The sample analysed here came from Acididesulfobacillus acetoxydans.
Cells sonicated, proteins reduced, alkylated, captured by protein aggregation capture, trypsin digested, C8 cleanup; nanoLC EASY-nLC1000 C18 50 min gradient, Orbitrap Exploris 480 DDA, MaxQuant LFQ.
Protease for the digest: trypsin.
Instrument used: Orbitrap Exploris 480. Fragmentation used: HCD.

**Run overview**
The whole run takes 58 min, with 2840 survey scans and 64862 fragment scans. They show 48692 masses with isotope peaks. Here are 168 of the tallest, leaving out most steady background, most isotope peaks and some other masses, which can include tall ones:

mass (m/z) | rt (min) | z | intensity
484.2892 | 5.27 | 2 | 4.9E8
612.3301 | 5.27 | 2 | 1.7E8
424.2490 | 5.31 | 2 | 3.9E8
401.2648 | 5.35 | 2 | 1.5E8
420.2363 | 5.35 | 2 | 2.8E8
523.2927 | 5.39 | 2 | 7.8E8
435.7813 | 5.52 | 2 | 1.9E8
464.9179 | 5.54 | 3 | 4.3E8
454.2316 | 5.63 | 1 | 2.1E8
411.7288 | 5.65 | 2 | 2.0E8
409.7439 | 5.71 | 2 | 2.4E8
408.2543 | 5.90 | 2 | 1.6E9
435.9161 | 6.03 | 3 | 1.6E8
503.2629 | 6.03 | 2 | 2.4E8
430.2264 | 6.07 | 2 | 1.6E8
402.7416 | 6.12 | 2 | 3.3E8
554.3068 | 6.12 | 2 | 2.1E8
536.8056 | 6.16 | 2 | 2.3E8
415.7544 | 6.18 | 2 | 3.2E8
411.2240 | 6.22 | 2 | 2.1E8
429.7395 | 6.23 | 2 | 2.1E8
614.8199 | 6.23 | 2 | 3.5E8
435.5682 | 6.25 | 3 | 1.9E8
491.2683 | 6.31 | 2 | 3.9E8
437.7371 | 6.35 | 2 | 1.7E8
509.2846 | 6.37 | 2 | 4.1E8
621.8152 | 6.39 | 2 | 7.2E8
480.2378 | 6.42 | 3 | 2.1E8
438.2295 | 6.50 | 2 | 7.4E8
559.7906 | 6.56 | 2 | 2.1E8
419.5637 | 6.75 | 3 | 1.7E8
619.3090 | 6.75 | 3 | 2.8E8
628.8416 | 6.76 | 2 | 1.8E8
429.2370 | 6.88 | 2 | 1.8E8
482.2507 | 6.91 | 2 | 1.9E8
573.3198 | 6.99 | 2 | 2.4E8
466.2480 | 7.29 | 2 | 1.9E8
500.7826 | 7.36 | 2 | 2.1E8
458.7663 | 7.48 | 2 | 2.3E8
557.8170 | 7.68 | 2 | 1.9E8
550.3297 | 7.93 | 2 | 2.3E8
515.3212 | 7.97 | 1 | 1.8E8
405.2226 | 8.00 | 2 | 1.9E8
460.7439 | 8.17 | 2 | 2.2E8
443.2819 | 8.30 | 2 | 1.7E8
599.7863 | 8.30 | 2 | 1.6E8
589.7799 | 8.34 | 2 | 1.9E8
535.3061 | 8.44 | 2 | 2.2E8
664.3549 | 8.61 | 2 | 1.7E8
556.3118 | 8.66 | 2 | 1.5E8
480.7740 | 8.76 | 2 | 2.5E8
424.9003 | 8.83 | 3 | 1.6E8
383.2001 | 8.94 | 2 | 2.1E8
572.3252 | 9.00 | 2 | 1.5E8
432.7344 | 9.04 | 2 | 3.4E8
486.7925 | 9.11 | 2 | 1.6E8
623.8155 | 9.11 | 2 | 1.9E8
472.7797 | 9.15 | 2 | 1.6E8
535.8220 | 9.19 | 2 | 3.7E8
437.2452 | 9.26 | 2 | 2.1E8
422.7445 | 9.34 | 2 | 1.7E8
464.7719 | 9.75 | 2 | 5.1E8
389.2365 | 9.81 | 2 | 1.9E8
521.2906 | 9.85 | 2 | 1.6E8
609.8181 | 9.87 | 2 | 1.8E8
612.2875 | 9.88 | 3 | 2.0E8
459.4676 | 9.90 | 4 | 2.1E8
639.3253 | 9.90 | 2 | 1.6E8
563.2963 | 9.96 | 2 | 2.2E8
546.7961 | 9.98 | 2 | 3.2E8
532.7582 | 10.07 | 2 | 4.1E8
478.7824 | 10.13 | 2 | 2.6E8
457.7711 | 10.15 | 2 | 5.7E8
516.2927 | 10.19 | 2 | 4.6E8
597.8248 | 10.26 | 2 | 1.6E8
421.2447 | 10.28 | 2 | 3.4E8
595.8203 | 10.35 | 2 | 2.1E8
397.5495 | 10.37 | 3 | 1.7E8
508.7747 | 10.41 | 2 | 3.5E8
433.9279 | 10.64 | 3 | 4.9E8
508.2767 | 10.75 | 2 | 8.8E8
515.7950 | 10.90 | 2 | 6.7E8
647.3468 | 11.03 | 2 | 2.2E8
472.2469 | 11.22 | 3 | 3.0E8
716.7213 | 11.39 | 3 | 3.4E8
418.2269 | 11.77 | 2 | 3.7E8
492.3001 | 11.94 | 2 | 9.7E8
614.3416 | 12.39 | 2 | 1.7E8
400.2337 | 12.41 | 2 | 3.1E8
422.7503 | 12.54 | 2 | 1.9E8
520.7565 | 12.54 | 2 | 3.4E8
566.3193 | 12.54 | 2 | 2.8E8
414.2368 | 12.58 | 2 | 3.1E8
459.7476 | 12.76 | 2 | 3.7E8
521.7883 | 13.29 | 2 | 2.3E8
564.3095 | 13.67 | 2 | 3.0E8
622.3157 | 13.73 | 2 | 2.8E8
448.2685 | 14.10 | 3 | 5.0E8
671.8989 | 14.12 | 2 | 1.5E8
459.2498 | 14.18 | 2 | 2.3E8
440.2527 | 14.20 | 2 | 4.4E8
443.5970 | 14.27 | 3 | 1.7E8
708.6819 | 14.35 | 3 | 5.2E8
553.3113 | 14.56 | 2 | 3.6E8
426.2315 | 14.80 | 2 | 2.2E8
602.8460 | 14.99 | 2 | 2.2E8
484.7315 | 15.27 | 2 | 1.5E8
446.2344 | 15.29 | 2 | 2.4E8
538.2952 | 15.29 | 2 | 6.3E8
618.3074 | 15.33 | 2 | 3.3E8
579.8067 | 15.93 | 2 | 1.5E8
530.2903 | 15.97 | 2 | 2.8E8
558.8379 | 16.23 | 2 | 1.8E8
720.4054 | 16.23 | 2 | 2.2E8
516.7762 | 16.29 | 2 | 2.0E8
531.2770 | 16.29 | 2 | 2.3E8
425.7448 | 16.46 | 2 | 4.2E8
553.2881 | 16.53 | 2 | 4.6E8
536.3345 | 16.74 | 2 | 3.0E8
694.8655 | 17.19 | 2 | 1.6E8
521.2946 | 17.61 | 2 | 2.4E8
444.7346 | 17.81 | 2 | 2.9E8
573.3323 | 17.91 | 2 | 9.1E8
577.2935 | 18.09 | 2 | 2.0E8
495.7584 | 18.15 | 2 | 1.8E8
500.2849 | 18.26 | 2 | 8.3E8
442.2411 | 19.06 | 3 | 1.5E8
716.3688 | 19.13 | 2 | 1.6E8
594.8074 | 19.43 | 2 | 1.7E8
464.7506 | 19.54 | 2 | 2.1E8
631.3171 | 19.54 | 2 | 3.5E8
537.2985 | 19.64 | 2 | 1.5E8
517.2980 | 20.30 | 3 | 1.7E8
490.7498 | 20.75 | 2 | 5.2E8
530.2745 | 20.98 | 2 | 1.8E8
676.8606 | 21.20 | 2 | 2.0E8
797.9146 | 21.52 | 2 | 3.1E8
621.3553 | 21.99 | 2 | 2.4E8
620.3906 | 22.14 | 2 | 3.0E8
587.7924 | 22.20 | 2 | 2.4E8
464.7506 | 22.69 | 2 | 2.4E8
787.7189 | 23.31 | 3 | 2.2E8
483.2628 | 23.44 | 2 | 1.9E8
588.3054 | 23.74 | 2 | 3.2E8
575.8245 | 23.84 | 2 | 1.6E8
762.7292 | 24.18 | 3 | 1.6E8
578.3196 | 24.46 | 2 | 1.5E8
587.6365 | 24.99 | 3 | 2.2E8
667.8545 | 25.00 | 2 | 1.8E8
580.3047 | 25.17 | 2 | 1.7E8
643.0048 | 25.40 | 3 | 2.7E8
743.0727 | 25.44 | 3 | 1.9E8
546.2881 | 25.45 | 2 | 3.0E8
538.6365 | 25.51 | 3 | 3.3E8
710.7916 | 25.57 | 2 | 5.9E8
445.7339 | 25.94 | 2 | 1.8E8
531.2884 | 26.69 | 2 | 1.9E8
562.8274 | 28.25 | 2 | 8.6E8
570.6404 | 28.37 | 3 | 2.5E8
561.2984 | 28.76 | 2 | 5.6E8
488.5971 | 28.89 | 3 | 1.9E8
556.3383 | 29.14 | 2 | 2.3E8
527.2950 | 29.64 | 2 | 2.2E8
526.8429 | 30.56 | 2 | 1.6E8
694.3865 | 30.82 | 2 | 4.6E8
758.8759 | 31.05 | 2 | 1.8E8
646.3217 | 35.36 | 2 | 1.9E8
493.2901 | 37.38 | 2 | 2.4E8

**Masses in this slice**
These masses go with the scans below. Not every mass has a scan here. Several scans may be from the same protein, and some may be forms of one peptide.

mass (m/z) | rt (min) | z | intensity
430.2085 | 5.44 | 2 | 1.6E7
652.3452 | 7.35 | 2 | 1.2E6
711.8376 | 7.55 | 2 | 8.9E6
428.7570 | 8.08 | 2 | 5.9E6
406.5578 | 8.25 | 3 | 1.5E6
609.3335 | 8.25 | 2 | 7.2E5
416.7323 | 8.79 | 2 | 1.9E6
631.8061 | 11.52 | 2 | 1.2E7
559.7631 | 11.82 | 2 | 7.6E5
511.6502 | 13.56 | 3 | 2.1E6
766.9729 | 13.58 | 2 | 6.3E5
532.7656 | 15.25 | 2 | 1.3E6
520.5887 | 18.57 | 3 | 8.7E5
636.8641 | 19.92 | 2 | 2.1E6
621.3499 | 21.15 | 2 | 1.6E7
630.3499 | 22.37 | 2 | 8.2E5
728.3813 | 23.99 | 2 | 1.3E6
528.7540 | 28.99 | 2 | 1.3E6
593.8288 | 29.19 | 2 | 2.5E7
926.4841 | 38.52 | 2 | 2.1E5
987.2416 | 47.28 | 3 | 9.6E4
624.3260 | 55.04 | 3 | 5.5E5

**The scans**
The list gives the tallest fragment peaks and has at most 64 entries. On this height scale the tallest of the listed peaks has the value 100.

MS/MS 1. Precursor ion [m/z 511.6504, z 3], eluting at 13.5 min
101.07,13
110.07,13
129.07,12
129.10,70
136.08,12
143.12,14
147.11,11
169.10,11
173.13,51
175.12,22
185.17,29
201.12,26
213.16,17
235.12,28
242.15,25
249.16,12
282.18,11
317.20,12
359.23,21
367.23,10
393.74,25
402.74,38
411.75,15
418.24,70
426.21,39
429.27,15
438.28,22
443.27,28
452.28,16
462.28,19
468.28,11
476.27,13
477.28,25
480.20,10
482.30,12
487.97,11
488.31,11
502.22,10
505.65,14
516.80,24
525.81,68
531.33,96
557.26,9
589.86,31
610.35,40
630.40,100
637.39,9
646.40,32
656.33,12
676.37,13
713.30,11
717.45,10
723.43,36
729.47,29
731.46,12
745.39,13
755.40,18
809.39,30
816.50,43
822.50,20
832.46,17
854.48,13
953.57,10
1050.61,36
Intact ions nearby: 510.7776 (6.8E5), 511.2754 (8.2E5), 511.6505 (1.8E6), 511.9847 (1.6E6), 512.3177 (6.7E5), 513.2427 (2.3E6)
Assignment: AGIIKPHSVVITAAR - secure, 99%
Protein: tetrahydrofolate synthase (DEACI_0067, A0A8S0Y1E5)
Peak identities:
101.07  a(2)
110.07  imm(H)
129.07  b(2)
175.12  y(1)
185.17  internal VI-CO
213.16  internal VI
235.12  internal PH
242.15  b(3)
282.18  b(6)-NH3²⁺
317.20  y(3)
359.23  b(7)²⁺
393.74  b(8)-H2O²⁺
402.74  b(8)²⁺
418.24  y(4)
443.27  b(9)-H2O²⁺
452.28  b(9)²⁺
468.28  y(9)-H2O²⁺
477.28  y(9)²⁺
487.97  y(14)³⁺
488.31  y(14)³⁺+i
505.65  precursor-H2O³⁺
516.80  y(10)-H2O²⁺
525.81  y(10)²⁺
531.33  y(5)
589.86  y(11)²⁺
630.40  y(6)
637.39  y(12)-H2O²⁺
646.40  y(12)²⁺
717.45  b(7)
729.47  y(7)
731.46  y(14)²⁺
816.50  y(8)
953.57  y(9)
1050.61  y(10)

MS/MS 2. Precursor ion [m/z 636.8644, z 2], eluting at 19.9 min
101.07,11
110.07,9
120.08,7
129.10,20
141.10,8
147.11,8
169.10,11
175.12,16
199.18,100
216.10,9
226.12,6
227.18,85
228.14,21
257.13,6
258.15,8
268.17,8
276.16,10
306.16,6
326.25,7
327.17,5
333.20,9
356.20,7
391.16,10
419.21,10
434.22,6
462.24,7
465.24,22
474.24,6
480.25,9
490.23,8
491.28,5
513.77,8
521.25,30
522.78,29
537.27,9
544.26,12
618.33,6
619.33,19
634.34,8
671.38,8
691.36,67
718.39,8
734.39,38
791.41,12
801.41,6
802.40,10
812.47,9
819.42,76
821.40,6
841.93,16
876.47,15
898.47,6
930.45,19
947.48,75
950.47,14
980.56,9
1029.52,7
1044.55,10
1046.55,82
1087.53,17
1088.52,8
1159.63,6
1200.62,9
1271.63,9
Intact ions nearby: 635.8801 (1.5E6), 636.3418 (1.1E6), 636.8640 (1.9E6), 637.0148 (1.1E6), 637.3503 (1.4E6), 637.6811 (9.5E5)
Assignment: IIVQQGLSQMR - secure, 99%
Protein: Single-stranded-DNA-specific exonuclease RecJ (DEACI_2372, A0A8S0Y369)
Peak identities:
101.07  imm(Q)
175.12  y(1)
199.18  a(2)
216.10  internal SQ
227.18  b(2)
257.13  internal QQ
258.15  internal GLS
306.16  y(2)
326.25  b(3)
356.20  internal VQQ
434.22  y(3)
465.24  y(8)-H2O²⁺
474.24  y(8)²⁺
521.25  y(4)
634.34  y(5)
691.36  y(6)
801.41  y(7)-H2O
802.40  y(7)-NH3
819.42  y(7)
930.45  y(8)-NH3
947.48  y(8)
1029.52  y(9)-NH3
1046.55  y(9)
1159.63  y(10)
Another precursor seems to contribute: GGIPAGTVSIPM[Oxidation]R, 2+, precursor 636.34. Ions: b(3) 228.14, y(3) 419.21, y(5) 619.33, y(6) 718.39, y(8) 876.47

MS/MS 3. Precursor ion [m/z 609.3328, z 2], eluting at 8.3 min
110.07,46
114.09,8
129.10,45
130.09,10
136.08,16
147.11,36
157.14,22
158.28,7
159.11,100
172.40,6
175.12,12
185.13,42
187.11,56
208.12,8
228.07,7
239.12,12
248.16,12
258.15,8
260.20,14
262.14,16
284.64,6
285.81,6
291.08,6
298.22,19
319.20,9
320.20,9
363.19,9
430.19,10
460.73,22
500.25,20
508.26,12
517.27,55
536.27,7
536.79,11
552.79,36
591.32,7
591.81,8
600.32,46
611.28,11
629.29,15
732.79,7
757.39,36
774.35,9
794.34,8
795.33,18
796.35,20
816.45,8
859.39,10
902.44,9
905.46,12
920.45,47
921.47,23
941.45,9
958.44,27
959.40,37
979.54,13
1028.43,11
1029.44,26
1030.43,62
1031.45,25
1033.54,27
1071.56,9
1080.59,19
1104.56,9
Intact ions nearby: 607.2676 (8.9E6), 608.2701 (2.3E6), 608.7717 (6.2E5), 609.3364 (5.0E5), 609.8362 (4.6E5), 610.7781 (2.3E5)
Assignment: LALYKEHTDK - secure, 99%
Protein: Glutamate--tRNA ligase (gltX, A0A8S0W6P9)
Peak identities:
110.07  imm(H)
129.10  y(1)-H2O
130.09  y(1)-NH3
136.08  imm(Y)
147.11  y(1)
157.14  a(2)
185.13  b(2)
239.12  internal HT
258.15  internal KE
262.14  y(2)
298.22  b(3)
363.19  y(3)
460.73  y(7)²⁺
500.25  y(4)
508.26  y(8)-H2O²⁺
517.27  y(8)²⁺
552.79  y(9)²⁺
600.32  precursor-H2O²⁺
611.28  y(5)-H2O
629.29  y(5)
757.39  y(6)
902.44  y(7)-H2O
920.45  y(7)
1033.54  y(8)
1071.56  b(9)

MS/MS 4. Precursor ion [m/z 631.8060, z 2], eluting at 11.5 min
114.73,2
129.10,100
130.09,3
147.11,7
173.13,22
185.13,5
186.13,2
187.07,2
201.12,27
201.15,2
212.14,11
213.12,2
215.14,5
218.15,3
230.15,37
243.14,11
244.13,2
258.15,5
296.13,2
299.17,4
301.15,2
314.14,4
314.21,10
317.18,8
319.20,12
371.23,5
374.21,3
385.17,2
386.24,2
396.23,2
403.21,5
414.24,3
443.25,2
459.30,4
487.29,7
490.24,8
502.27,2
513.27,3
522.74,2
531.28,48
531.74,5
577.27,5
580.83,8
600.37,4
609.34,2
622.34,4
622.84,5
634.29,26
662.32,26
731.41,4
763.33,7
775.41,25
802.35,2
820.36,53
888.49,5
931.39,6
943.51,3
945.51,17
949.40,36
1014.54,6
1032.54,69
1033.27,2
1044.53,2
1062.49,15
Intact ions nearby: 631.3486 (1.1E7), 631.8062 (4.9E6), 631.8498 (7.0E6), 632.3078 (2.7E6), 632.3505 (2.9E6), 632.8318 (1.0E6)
Assignment: SLLEGEGSSGGGGR - secure, 99%
Protein: Keratin, type I cytoskeletal 10 (KRT10, P13645, Homo sapiens) (or a close relative), a common contaminant
Peak identities:
173.13  a(2)
201.12  b(2)
314.21  b(3)
403.21  y(5)
443.25  b(4)
490.24  y(6)
522.74  y(12)-H2O²⁺
531.74  y(12)²⁺
577.27  y(7)
634.29  y(8)
763.33  y(9)
802.35  y(10)-H2O
820.36  y(10)
931.39  y(11)-H2O
949.40  y(11)
1062.49  y(12)
Another precursor seems to contribute: TKSGIIMPDTAK, 2+, precursor 631.35. Ions: y(1) 147.11, y(2) 218.15, b(2) 230.15, b(3) 317.18, y(3) 319.20, b(5) 487.29, y(5) 531.28, b(6) 600.37, y(6) 662.32, b(7) 731.41, y(7) 775.41, y(8) 888.49, y(9) 945.51, y(10) 1032.54

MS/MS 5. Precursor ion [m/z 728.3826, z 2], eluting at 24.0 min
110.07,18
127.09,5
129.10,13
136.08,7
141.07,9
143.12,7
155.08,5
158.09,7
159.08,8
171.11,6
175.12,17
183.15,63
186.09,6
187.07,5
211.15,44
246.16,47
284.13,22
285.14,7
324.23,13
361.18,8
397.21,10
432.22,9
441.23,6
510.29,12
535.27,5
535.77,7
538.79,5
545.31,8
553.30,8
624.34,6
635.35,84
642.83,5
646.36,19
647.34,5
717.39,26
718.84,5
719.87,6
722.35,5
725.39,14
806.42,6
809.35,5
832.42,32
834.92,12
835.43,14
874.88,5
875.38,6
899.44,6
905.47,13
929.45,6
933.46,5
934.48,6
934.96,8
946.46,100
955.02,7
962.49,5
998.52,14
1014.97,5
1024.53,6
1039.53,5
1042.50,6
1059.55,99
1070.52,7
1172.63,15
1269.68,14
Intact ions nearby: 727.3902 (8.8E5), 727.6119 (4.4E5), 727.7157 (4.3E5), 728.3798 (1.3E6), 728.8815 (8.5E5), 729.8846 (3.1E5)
Assignment: GEPILNDATLADAR - secure, 99%
Protein: Conserved protein (DEACI_2003, A0A8S0XWX5)
Peak identities:
158.09  y(1)-NH3
159.08  a(2)
175.12  y(1)
183.15  internal PI-CO
187.07  b(2)
211.15  internal PI
246.16  y(2)
284.13  b(3)
324.23  internal PIL
361.18  y(3)
397.21  b(4)
432.22  y(4)
510.29  b(5)
545.31  y(5)
553.30  internal PILND
624.34  b(6)
635.35  y(12)²⁺
646.36  y(6)
717.39  y(7)
719.87  precursor-NH3²⁺
722.35  b(7)-NH3
832.42  y(8)
929.45  y(9)-NH3
946.46  y(9)
1024.53  b(10)
1042.50  y(10)-NH3
1059.55  y(10)
1172.63  y(11)
1269.68  y(12)

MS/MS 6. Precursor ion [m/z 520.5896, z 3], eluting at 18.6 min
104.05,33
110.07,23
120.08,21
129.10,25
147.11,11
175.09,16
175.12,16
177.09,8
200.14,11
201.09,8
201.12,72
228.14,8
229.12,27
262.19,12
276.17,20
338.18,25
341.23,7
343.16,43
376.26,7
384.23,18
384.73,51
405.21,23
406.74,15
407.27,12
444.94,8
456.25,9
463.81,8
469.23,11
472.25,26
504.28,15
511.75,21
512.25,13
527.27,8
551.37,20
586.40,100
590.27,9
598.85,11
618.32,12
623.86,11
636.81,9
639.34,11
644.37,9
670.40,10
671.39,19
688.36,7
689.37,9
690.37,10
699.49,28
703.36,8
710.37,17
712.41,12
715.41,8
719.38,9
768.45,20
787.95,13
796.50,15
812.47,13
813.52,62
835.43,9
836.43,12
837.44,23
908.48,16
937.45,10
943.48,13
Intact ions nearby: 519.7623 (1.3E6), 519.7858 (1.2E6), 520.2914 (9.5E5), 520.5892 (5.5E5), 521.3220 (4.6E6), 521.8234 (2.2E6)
Assignment: VGMFTSPHLHDYR - secure, 99%
Protein: tetrahydrofolate synthase (DEACI_0067, A0A8S0Y1E5)
Peak identities:
104.05  imm(M)
110.07  imm(H)
120.08  imm(F)
129.10  a(2)
175.12  y(1)
338.18  y(2)
469.23  y(7)²⁺
590.27  y(4)
636.81  y(10)²⁺
703.36  y(5)
937.45  y(7)
Another precursor seems to contribute: DLNLPLTKK, 2+, precursor 521.32. Ions: y(1) 147.11, b(2) 229.12, b(3) 343.16, y(3) 376.26, b(4) 456.25, y(5) 586.40, y(7) 813.52

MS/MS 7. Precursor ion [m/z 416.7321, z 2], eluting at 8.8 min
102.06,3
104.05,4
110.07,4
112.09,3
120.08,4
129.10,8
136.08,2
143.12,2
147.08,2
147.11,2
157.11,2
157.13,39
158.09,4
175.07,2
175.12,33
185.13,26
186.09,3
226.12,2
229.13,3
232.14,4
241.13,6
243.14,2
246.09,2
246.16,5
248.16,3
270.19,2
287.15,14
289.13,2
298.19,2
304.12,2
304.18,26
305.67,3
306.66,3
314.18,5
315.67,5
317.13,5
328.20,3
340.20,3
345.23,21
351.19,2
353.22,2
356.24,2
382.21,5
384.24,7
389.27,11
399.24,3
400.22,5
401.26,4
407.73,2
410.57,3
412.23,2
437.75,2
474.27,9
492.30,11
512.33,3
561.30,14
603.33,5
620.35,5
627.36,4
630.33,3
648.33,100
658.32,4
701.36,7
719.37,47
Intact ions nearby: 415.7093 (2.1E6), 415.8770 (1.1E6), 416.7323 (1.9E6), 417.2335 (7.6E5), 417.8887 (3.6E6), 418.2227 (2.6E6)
Assignment: LASSELGR - secure, 99%
Protein: Glutamate--tRNA ligase (gltX, A0A8S0W6P9)
Peak identities:
102.06  imm(E)
112.09  imm(R-NH3)
147.08  internal SS-CO
157.11  y(1)-H2O
157.13  a(2)
158.09  y(1)-NH3
175.07  internal SS
175.12  y(1)
185.13  b(2)
232.14  y(2)
243.14  internal EL
304.12  internal SSE
315.67  y(6)-H2O²⁺
328.20  y(3)-NH3
345.23  y(3)
351.19  y(7)-H2O²⁺
407.73  precursor-H2O²⁺
474.27  y(4)
561.30  y(5)
630.33  y(6)-H2O
648.33  y(6)
701.36  y(7)-H2O
719.37  y(7)
Another precursor seems to contribute: RLNKDQFVAR, 3+, precursor 416.24. Ions: y(2) 246.16, b(2) 270.19, b(3) 384.24, y(4) 492.30, b(4) 512.33, y(5) 620.35, b(5) 627.36

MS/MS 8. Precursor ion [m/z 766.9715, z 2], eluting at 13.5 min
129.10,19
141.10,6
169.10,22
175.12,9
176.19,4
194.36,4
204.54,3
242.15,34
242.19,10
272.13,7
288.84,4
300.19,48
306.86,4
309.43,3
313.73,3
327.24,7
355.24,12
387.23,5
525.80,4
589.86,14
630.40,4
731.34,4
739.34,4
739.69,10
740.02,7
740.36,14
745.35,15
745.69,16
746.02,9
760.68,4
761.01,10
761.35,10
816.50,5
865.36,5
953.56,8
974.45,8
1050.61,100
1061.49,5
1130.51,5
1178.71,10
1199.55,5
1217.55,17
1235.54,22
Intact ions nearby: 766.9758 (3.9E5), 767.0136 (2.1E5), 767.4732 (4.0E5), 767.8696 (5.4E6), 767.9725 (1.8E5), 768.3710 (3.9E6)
The same neutral mass as scan 1, in a different charge state and at about the same time. Shared peaks include that scan's b(3), y(1), y(6), y(8), y(9), y(10) and y(11)²⁺.
Assignment: AGIIKPHSVVITAAR - secure, 99%
Protein: tetrahydrofolate synthase (DEACI_0067, A0A8S0Y1E5)
Peak identities:
175.12  y(1)
242.15  b(3)
327.24  a(4)
355.24  b(4)
589.86  y(11)²⁺
630.40  y(6)
816.50  y(8)
953.56  y(9)
1050.61  y(10)
1178.71  y(11)
Another precursor seems to contribute: GDVVKSDSGESSSPAL, 2+, precursor 767.87. Ions: b(3) 272.13, y(3) 300.19, b(10) 974.45, b(11) 1061.49, b(13) 1235.54

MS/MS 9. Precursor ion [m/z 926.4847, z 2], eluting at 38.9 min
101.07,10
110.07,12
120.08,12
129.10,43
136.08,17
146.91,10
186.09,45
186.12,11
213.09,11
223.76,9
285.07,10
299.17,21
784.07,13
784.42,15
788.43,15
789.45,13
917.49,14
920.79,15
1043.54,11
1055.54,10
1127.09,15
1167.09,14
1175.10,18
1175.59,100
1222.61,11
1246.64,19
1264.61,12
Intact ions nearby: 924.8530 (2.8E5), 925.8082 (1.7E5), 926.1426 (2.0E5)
Assignment: KVYELIANEDPYAQAK - uncertain, 60%; or anything else - uncertain, 40%
Protein: Conserved protein (DEACI_2003, A0A8S0XWX5), if the peptide is right
Peak identities:
101.07  imm(Q)
129.10  y(1)-H2O
136.08  imm(Y)
299.17  internal IAN
1043.54  b(9)-NH3
1175.59  b(10)

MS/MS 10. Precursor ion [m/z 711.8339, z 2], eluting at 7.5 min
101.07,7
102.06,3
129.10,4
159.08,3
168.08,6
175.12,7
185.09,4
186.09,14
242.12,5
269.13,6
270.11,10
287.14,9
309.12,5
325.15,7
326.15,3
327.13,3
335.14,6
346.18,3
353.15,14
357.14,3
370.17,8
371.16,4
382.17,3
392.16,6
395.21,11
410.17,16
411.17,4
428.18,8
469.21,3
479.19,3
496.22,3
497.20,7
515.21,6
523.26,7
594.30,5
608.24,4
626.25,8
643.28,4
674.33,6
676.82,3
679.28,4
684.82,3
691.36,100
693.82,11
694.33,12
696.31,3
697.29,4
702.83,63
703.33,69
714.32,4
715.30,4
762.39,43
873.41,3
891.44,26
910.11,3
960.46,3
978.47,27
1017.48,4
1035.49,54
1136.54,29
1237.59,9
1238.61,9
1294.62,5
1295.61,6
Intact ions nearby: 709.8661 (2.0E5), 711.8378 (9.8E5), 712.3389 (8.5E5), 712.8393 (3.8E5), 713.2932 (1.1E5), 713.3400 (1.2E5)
Assignment: QGTTGSEAPAQGYR - probable, 90%
Protein: tetrahydrofolate synthase (DEACI_0067, A0A8S0Y1E5)
Peak identities:
101.07  a(1)
102.06  imm(E)
159.08  internal GT
168.08  b(2)-H2O
175.12  y(1)
186.09  b(2)
269.13  b(3)-H2O
270.11  b(3)-NH3
287.14  b(3)
370.17  b(4)-H2O
371.16  b(4)-NH3
395.21  y(3)
428.18  b(5)-NH3
515.21  b(6)-NH3
523.26  y(4)
594.30  y(5)
643.28  b(7)-H2O
674.33  y(6)-NH3
691.36  y(6)
702.83  precursor-H2O²⁺
703.33  precursor-NH3²⁺
714.32  b(8)-H2O
715.30  b(8)-NH3
762.39  y(7)
891.44  y(8)
960.46  y(9)-H2O
978.47  y(9)
1017.48  y(10)-H2O
1035.49  y(10)
1136.54  y(11)
1237.59  y(12)
1238.61  y(12)+i
1294.62  y(13)

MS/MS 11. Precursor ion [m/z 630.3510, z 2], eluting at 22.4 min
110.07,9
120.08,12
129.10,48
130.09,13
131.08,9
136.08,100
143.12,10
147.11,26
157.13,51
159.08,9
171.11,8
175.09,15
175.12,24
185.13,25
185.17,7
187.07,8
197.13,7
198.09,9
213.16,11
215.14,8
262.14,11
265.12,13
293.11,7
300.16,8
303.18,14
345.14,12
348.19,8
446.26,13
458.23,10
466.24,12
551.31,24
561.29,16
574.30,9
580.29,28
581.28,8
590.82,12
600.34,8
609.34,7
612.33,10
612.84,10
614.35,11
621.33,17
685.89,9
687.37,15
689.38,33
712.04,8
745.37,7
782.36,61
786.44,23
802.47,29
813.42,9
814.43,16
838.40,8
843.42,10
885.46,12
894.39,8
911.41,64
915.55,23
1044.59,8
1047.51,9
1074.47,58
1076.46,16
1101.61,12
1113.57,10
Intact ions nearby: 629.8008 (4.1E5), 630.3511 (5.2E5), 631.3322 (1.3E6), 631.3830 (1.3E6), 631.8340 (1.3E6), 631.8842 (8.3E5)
Assignment: GTGELIKDALDK - secure, 99%
Protein: Glycerate 3-kinase (DEACI_0356, A0A8S0X0B1)
Peak identities:
129.10  y(1)-H2O
130.09  y(1)-NH3
131.08  a(2)
147.11  y(1)
159.08  b(2)
198.09  b(3)-H2O
262.14  y(2)
300.16  internal GEL
345.14  b(4)
446.26  y(4)
458.23  b(5)
551.31  y(10)²⁺
561.29  y(5)
621.33  precursor-H2O²⁺
689.38  y(6)
786.44  a(8)
802.47  y(7)
814.43  b(8)
885.46  b(9)
915.55  y(8)
1044.59  y(9)
1101.61  y(10)
1113.57  b(11)

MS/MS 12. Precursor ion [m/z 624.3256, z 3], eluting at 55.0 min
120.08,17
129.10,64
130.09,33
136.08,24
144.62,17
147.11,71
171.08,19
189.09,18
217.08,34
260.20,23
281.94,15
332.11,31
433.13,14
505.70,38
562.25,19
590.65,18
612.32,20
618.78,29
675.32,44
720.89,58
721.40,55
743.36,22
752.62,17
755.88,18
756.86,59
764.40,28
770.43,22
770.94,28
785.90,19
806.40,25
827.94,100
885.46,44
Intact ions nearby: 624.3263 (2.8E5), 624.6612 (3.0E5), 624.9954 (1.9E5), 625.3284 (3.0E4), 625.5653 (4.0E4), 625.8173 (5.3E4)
Assignment: not identified

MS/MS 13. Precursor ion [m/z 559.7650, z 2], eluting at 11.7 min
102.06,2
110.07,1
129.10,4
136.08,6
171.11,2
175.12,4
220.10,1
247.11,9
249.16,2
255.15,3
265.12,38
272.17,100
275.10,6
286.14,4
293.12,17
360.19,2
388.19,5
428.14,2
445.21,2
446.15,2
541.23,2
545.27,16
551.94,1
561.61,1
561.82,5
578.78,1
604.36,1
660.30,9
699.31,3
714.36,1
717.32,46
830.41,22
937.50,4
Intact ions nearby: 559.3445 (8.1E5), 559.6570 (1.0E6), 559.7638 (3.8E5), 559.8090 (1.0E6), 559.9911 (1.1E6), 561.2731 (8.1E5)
Assignment: no confident match

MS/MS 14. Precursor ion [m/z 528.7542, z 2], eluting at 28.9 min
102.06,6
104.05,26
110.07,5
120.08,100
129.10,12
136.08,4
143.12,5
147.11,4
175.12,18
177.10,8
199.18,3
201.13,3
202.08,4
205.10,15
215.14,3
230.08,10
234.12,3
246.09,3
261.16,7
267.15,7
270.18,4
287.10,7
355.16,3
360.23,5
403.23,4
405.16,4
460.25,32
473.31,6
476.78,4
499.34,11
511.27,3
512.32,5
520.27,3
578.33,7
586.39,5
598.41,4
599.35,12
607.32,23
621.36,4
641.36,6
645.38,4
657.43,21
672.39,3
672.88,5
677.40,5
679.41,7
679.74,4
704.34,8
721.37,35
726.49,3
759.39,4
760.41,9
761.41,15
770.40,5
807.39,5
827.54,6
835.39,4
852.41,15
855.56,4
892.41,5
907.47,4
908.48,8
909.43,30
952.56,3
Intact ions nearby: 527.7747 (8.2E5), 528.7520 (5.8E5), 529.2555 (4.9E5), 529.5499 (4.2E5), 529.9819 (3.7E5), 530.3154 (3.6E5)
Assignment: FGMNFGLDR - secure, 99%
Protein: tetrahydrofolate synthase (DEACI_0067, A0A8S0Y1E5)
Peak identities:
104.05  imm(M)
120.08  imm(F)
175.12  y(1)
177.10  a(2)
205.10  b(2)
246.09  internal MN
403.23  y(3)
460.25  y(4)
607.32  y(5)
704.34  y(6)-NH3
721.37  y(6)
852.41  y(7)
892.41  y(8)-NH3
909.43  y(8)
Another precursor seems to contribute: NDGIAILVGGK, 2+, precursor 528.81. Ions: y(1) 147.11, b(2) 230.08, y(3) 261.16, b(3) 287.10, y(4) 360.23, y(5) 473.31, y(6) 586.39, y(7) 657.43, y(9) 827.54

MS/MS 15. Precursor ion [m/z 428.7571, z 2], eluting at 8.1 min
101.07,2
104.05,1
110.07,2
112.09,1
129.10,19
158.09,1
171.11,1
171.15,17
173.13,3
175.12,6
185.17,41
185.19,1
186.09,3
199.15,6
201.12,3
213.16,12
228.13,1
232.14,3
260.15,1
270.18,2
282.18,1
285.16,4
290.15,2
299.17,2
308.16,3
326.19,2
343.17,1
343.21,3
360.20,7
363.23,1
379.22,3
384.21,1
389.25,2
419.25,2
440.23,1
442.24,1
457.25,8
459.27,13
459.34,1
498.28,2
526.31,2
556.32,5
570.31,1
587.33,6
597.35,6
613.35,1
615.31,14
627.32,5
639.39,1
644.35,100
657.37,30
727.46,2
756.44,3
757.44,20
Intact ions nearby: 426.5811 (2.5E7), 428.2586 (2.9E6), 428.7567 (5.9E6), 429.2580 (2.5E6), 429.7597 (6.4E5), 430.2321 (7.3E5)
Assignment: VLGQVQGR - secure, 99%
Protein: Glycerate 3-kinase (DEACI_0356, A0A8S0X0B1)
Peak identities:
101.07  imm(Q)
112.09  imm(R-NH3)
158.09  y(1)-NH3
171.11  internal LG
175.12  y(1)
185.17  a(2)
186.09  internal GQ
213.16  b(2)
228.13  internal QV
232.14  y(2)
270.18  b(3)
299.17  internal LGQ
360.20  y(3)
379.22  y(7)²⁺
442.24  y(4)-NH3
459.27  y(4)
587.33  y(5)
627.32  y(6)-NH3
644.35  y(6)
757.44  y(7)
Another precursor seems to contribute: VVTVNPAR, 2+, precursor 428.26. Ions: b(2) 199.15, y(3) 343.21, y(4) 457.25, y(5) 556.32, y(6) 657.37, y(7) 756.44

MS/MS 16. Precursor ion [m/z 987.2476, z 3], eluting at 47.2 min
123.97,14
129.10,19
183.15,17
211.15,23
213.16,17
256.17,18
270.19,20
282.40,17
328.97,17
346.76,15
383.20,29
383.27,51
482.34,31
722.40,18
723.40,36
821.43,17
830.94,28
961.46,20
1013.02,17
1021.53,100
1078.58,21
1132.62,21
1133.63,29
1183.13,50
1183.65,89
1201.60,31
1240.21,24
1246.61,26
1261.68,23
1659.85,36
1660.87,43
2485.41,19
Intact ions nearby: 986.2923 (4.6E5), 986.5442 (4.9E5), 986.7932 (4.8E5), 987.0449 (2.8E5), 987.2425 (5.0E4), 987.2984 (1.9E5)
Assignment: VLLGVLPLLPGLDPEATPAENSSLIFRK - probable, 90%
Protein: Conserved protein (DEACI_2003, A0A8S0XWX5)
Peak identities:
129.10  y(1)-H2O
213.16  b(2)
383.27  b(4)
482.34  b(5)
821.43  y(15)-H2O²⁺
1013.02  y(19)-NH3²⁺
1021.53  y(19)²⁺
1183.13  y(22)²⁺
1261.68  y(11)
1659.85  y(15)
1660.87  y(15)+i

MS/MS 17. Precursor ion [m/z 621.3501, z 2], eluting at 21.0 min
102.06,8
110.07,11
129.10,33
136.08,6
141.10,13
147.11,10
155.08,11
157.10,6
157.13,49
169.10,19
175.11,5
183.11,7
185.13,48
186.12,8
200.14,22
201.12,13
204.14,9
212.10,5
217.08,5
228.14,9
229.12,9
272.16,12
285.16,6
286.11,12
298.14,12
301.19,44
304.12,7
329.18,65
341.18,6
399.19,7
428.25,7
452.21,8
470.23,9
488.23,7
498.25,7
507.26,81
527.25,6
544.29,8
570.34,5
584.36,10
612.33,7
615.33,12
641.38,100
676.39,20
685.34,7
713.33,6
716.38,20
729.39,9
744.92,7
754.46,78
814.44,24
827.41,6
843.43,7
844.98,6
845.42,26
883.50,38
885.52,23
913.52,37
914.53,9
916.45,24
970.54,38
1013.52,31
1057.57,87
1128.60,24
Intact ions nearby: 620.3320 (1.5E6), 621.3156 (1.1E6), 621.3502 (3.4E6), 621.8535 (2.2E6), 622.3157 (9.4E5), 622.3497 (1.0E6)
Relative to scan 7, this peptide measures about 409.24 Da heavier. Shared peaks include scan 7's b(2). Shifted by that mass: scan 7's y(1) to 584.36 (y(6) here), y(2) to 641.38 (y(7) here), y(3) to 754.46 (y(8) here), y(4) to 883.50 (y(9) here), y(5) to 970.54 (y(10) here).
Assignment: LASSELGRVPGGV - secure, 99%
Protein: Glutamate--tRNA ligase (gltX, A0A8S0W6P9)
Peak identities:
102.06  imm(E)
155.08  internal PG
157.10  y(2)-H2O
157.13  a(2)
175.11  y(2)
185.13  b(2)
212.10  internal PGG
217.08  internal SE
272.16  b(3)
286.11  internal SSE-H2O
304.12  internal SSE
329.18  y(4)
341.18  b(4)-H2O
428.25  y(5)
470.23  b(5)-H2O
488.23  b(5)
584.36  y(6)
641.38  y(7)
754.46  y(8)
814.44  b(8)
883.50  y(9)
885.52  a(9)
913.52  b(9)
970.54  y(10)
1057.57  y(11)
1128.60  y(12)
Another precursor seems to contribute: LDPAETAGWPGK, 2+, precursor 621.32. Ions: y(1) 147.11, y(2) 204.14, b(2) 229.12, y(3) 301.19, y(5) 544.29, y(6) 615.33, y(7) 716.38, y(8) 845.42, y(9) 916.45

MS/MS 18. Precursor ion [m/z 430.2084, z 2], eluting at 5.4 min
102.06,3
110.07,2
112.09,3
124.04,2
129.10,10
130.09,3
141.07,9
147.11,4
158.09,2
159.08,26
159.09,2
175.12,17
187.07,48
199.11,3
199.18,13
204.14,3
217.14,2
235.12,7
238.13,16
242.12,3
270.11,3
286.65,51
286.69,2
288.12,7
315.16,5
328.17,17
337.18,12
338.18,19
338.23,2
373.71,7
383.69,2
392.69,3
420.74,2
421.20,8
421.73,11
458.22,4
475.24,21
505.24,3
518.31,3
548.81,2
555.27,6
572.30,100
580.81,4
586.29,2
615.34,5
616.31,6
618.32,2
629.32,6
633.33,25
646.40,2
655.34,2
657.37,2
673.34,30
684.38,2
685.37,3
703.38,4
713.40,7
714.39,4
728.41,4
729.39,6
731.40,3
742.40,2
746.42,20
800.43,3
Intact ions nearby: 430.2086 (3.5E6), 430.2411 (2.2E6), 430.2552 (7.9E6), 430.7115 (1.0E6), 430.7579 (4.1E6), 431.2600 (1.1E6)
Assignment: GETPHYR - secure, 99%
Protein: Glutamate--tRNA ligase (gltX, A0A8S0W6P9)
Peak identities:
102.06  imm(E)
110.07  imm(H)
112.09  imm(R-NH3)
158.09  y(1)-NH3
159.08  a(2)
175.12  y(1)
187.07  b(2)
199.11  internal TP
235.12  internal PH
270.11  b(3)-H2O
286.65  y(4)²⁺
288.12  b(3)
328.17  y(5)-H2O²⁺
337.18  y(5)²⁺
338.18  y(2)
392.69  y(6)-H2O²⁺
458.22  y(3)-NH3
475.24  y(3)
555.27  y(4)-NH3
572.30  y(4)
655.34  y(5)-H2O
673.34  y(5)
Another precursor seems to contribute: LLDRTNK, 2+, precursor 430.26. Ions: y(1) 147.11, y(4) 518.31, y(5) 633.33, b(6) 713.40, y(6) 746.42

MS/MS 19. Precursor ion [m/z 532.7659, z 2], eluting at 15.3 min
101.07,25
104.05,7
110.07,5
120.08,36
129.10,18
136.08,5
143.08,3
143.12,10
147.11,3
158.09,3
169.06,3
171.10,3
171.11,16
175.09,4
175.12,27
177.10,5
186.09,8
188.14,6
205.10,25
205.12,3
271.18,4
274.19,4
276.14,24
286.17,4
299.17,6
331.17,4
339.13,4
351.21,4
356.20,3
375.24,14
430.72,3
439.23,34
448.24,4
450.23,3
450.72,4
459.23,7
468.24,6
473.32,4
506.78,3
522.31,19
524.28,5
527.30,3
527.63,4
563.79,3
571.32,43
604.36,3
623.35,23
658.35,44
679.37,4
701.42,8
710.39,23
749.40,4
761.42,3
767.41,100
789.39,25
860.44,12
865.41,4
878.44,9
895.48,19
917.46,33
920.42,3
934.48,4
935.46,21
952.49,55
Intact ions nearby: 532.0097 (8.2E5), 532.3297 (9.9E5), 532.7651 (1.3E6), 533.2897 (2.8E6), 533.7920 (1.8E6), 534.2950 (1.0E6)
Assignment: FGAMSPAVER - secure, 98%
Protein: Single-stranded-DNA-specific exonuclease RecJ (DEACI_2372, A0A8S0Y369)
Peak identities:
104.05  imm(M)
120.08  imm(F)
158.09  y(1)-NH3
175.12  y(1)
177.10  a(2)
205.10  b(2)
276.14  b(3)
286.17  y(5)²⁺
430.72  y(8)²⁺
450.23  y(9)-H2O²⁺
450.72  y(9)-NH3²⁺
459.23  y(9)²⁺
571.32  y(5)
658.35  y(6)
789.39  y(7)
860.44  y(8)
917.46  y(9)
Another precursor seems to contribute: LGQGSTFTVR, 2+, precursor 533.29. Ions: b(2) 171.11, y(2) 274.19, b(3) 299.17, b(4) 356.20, y(3) 375.24, y(4) 522.31, y(5) 623.35, y(6) 710.39, y(7) 767.41, y(9) 952.49

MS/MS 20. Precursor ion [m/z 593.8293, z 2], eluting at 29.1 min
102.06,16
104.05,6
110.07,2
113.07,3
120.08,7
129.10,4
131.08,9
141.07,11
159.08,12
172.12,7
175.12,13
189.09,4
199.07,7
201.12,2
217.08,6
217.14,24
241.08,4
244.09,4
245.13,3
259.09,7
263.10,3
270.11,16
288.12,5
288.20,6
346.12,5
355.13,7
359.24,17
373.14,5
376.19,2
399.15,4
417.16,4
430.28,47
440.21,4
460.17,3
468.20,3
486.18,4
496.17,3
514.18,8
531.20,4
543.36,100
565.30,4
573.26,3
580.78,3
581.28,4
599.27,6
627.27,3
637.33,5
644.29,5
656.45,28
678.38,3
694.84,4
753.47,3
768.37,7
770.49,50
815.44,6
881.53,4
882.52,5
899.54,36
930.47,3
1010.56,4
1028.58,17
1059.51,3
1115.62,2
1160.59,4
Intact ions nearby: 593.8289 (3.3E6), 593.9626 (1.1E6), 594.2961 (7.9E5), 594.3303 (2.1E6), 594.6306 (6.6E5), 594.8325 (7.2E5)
Assignment: ASEENILAALR - secure, 99%
Protein: Glutamate--tRNA ligase (gltX, A0A8S0W6P9)
Peak identities:
102.06  imm(E)
131.08  a(2)
141.07  b(2)-H2O
159.08  b(2)
175.12  y(1)
189.09  internal SE-CO
199.07  internal SE-H2O
217.08  internal SE
241.08  internal EE-H2O
244.09  internal EN
259.09  internal EE
270.11  b(3)-H2O
288.12  b(3)
288.20  y(2)
346.12  internal SEE
355.13  internal EEN-H2O
359.24  y(3)
373.14  internal EEN
399.15  b(4)-H2O
417.16  b(4)
430.28  y(4)
460.17  internal SEEN
514.18  b(5)-NH3
531.20  b(5)
543.36  y(5)
627.27  b(6)-NH3
644.29  b(6)
656.45  y(6)
753.47  y(7)-NH3
770.49  y(7)
881.53  y(8)-H2O
899.54  y(8)
1010.56  y(9)-H2O
1028.58  y(9)
1115.62  y(10)
Another precursor seems to contribute: MIFDLTEDHIMMRK, 3+, precursor 593.96. Ions: b(2) 245.13, y(4) 565.30, y(5) 678.38, y(6) 815.44, y(7) 930.47, y(8) 1059.51

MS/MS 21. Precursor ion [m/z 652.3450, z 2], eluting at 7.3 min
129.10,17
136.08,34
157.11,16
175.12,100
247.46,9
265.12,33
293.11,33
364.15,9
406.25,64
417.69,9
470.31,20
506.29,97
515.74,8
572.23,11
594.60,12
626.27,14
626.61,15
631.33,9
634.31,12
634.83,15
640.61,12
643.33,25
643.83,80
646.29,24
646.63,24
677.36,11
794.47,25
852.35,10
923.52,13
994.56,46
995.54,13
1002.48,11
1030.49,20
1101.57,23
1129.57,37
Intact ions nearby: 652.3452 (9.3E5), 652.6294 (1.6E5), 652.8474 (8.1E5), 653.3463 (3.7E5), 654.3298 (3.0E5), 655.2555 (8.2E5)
Assignment: YEAEGRQPVVR - secure, 99%
Protein: Glutamate--tRNA ligase (gltX, A0A8S0W6P9)
Peak identities:
136.08  imm(Y)
157.11  y(1)-H2O
175.12  y(1)
265.12  a(2)
293.11  b(2)
364.15  b(3)
406.25  y(7)²⁺
417.69  b(7)²⁺
470.31  y(4)
506.29  y(9)²⁺
515.74  b(9)²⁺
643.33  precursor-H2O²⁺
643.83  precursor-NH3²⁺
794.47  y(7)-NH3
923.52  y(8)-NH3
994.56  y(9)-NH3
1030.49  b(9)
1101.57  a(10)
1129.57  b(10)

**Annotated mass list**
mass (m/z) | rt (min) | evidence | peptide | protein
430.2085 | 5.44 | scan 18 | GETPHYR | gltX
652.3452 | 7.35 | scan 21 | YEAEGRQPVVR | gltX
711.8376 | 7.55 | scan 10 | QGTTGSEAPAQGYR | tetrahydrofolate synthase (A0A8S0Y1E5)
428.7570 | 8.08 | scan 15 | VLGQVQGR | Glycerate 3-kinase (A0A8S0X0B1)
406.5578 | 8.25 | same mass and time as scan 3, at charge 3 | LALYKEHTDK | gltX
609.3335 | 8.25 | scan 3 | LALYKEHTDK | gltX
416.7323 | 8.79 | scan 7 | LASSELGR | gltX
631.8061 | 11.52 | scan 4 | SLLEGEGSSGGGGR | KRT10 of Homo sapiens (or a close relative), a contaminant
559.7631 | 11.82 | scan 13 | unassigned | -
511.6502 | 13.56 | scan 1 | AGIIKPHSVVITAAR | tetrahydrofolate synthase (A0A8S0Y1E5)
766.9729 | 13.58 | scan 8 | AGIIKPHSVVITAAR | tetrahydrofolate synthase (A0A8S0Y1E5)
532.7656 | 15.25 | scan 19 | FGAMSPAVER | Single-stranded-DNA-specific exonuclease RecJ (A0A8S0Y369)
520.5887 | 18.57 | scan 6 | VGMFTSPHLHDYR | tetrahydrofolate synthase (A0A8S0Y1E5)
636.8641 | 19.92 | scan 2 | IIVQQGLSQMR | Single-stranded-DNA-specific exonuclease RecJ (A0A8S0Y369)
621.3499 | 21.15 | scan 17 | LASSELGRVPGGV | gltX
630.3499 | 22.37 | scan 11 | GTGELIKDALDK | Glycerate 3-kinase (A0A8S0X0B1)
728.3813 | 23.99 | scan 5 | GEPILNDATLADAR | Conserved protein (A0A8S0XWX5)
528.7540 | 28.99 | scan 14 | FGMNFGLDR | tetrahydrofolate synthase (A0A8S0Y1E5)
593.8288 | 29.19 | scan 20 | ASEENILAALR | gltX
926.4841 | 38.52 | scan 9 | KVYELIANEDPYAQAK (uncertain) | Conserved protein (A0A8S0XWX5), if the peptide is right
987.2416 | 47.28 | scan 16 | VLLGVLPLLPGLDPEATPAENSSLIFRK | Conserved protein (A0A8S0XWX5)
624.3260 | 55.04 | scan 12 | unassigned | -

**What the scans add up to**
- Scans 1, 6, 8, 10 and 14: 4 peptides of tetrahydrofolate synthase (DEACI_0067, A0A8S0Y1E5). These scans cover residues 50-63, 135-143, 187-199 and 304-318 of its 574 residues.
- Scans 2 and 19: 2 peptides of Single-stranded-DNA-specific exonuclease RecJ (DEACI_2372, A0A8S0Y369). These scans cover residues 59-68 and 245-255 of its 889 residues.
- Scans 3, 7, 17, 18, 20 and 21: 6 peptides of Glutamate--tRNA ligase (gltX, A0A8S0W6P9). These scans cover residues 52-62, 87-96, 124-130, 144-154 and 478-490 of its 490 residues.
- Scans 5 and 16: 2 peptides of Conserved protein (DEACI_2003, A0A8S0XWX5). These scans cover residues 32-59 and 185-198 of its 291 residues. Scan 9 may belong here too.
- Scans 11 and 15: 2 peptides of Glycerate 3-kinase (DEACI_0356, A0A8S0X0B1). These scans cover residues 113-124 and 232-239 of its 383 residues.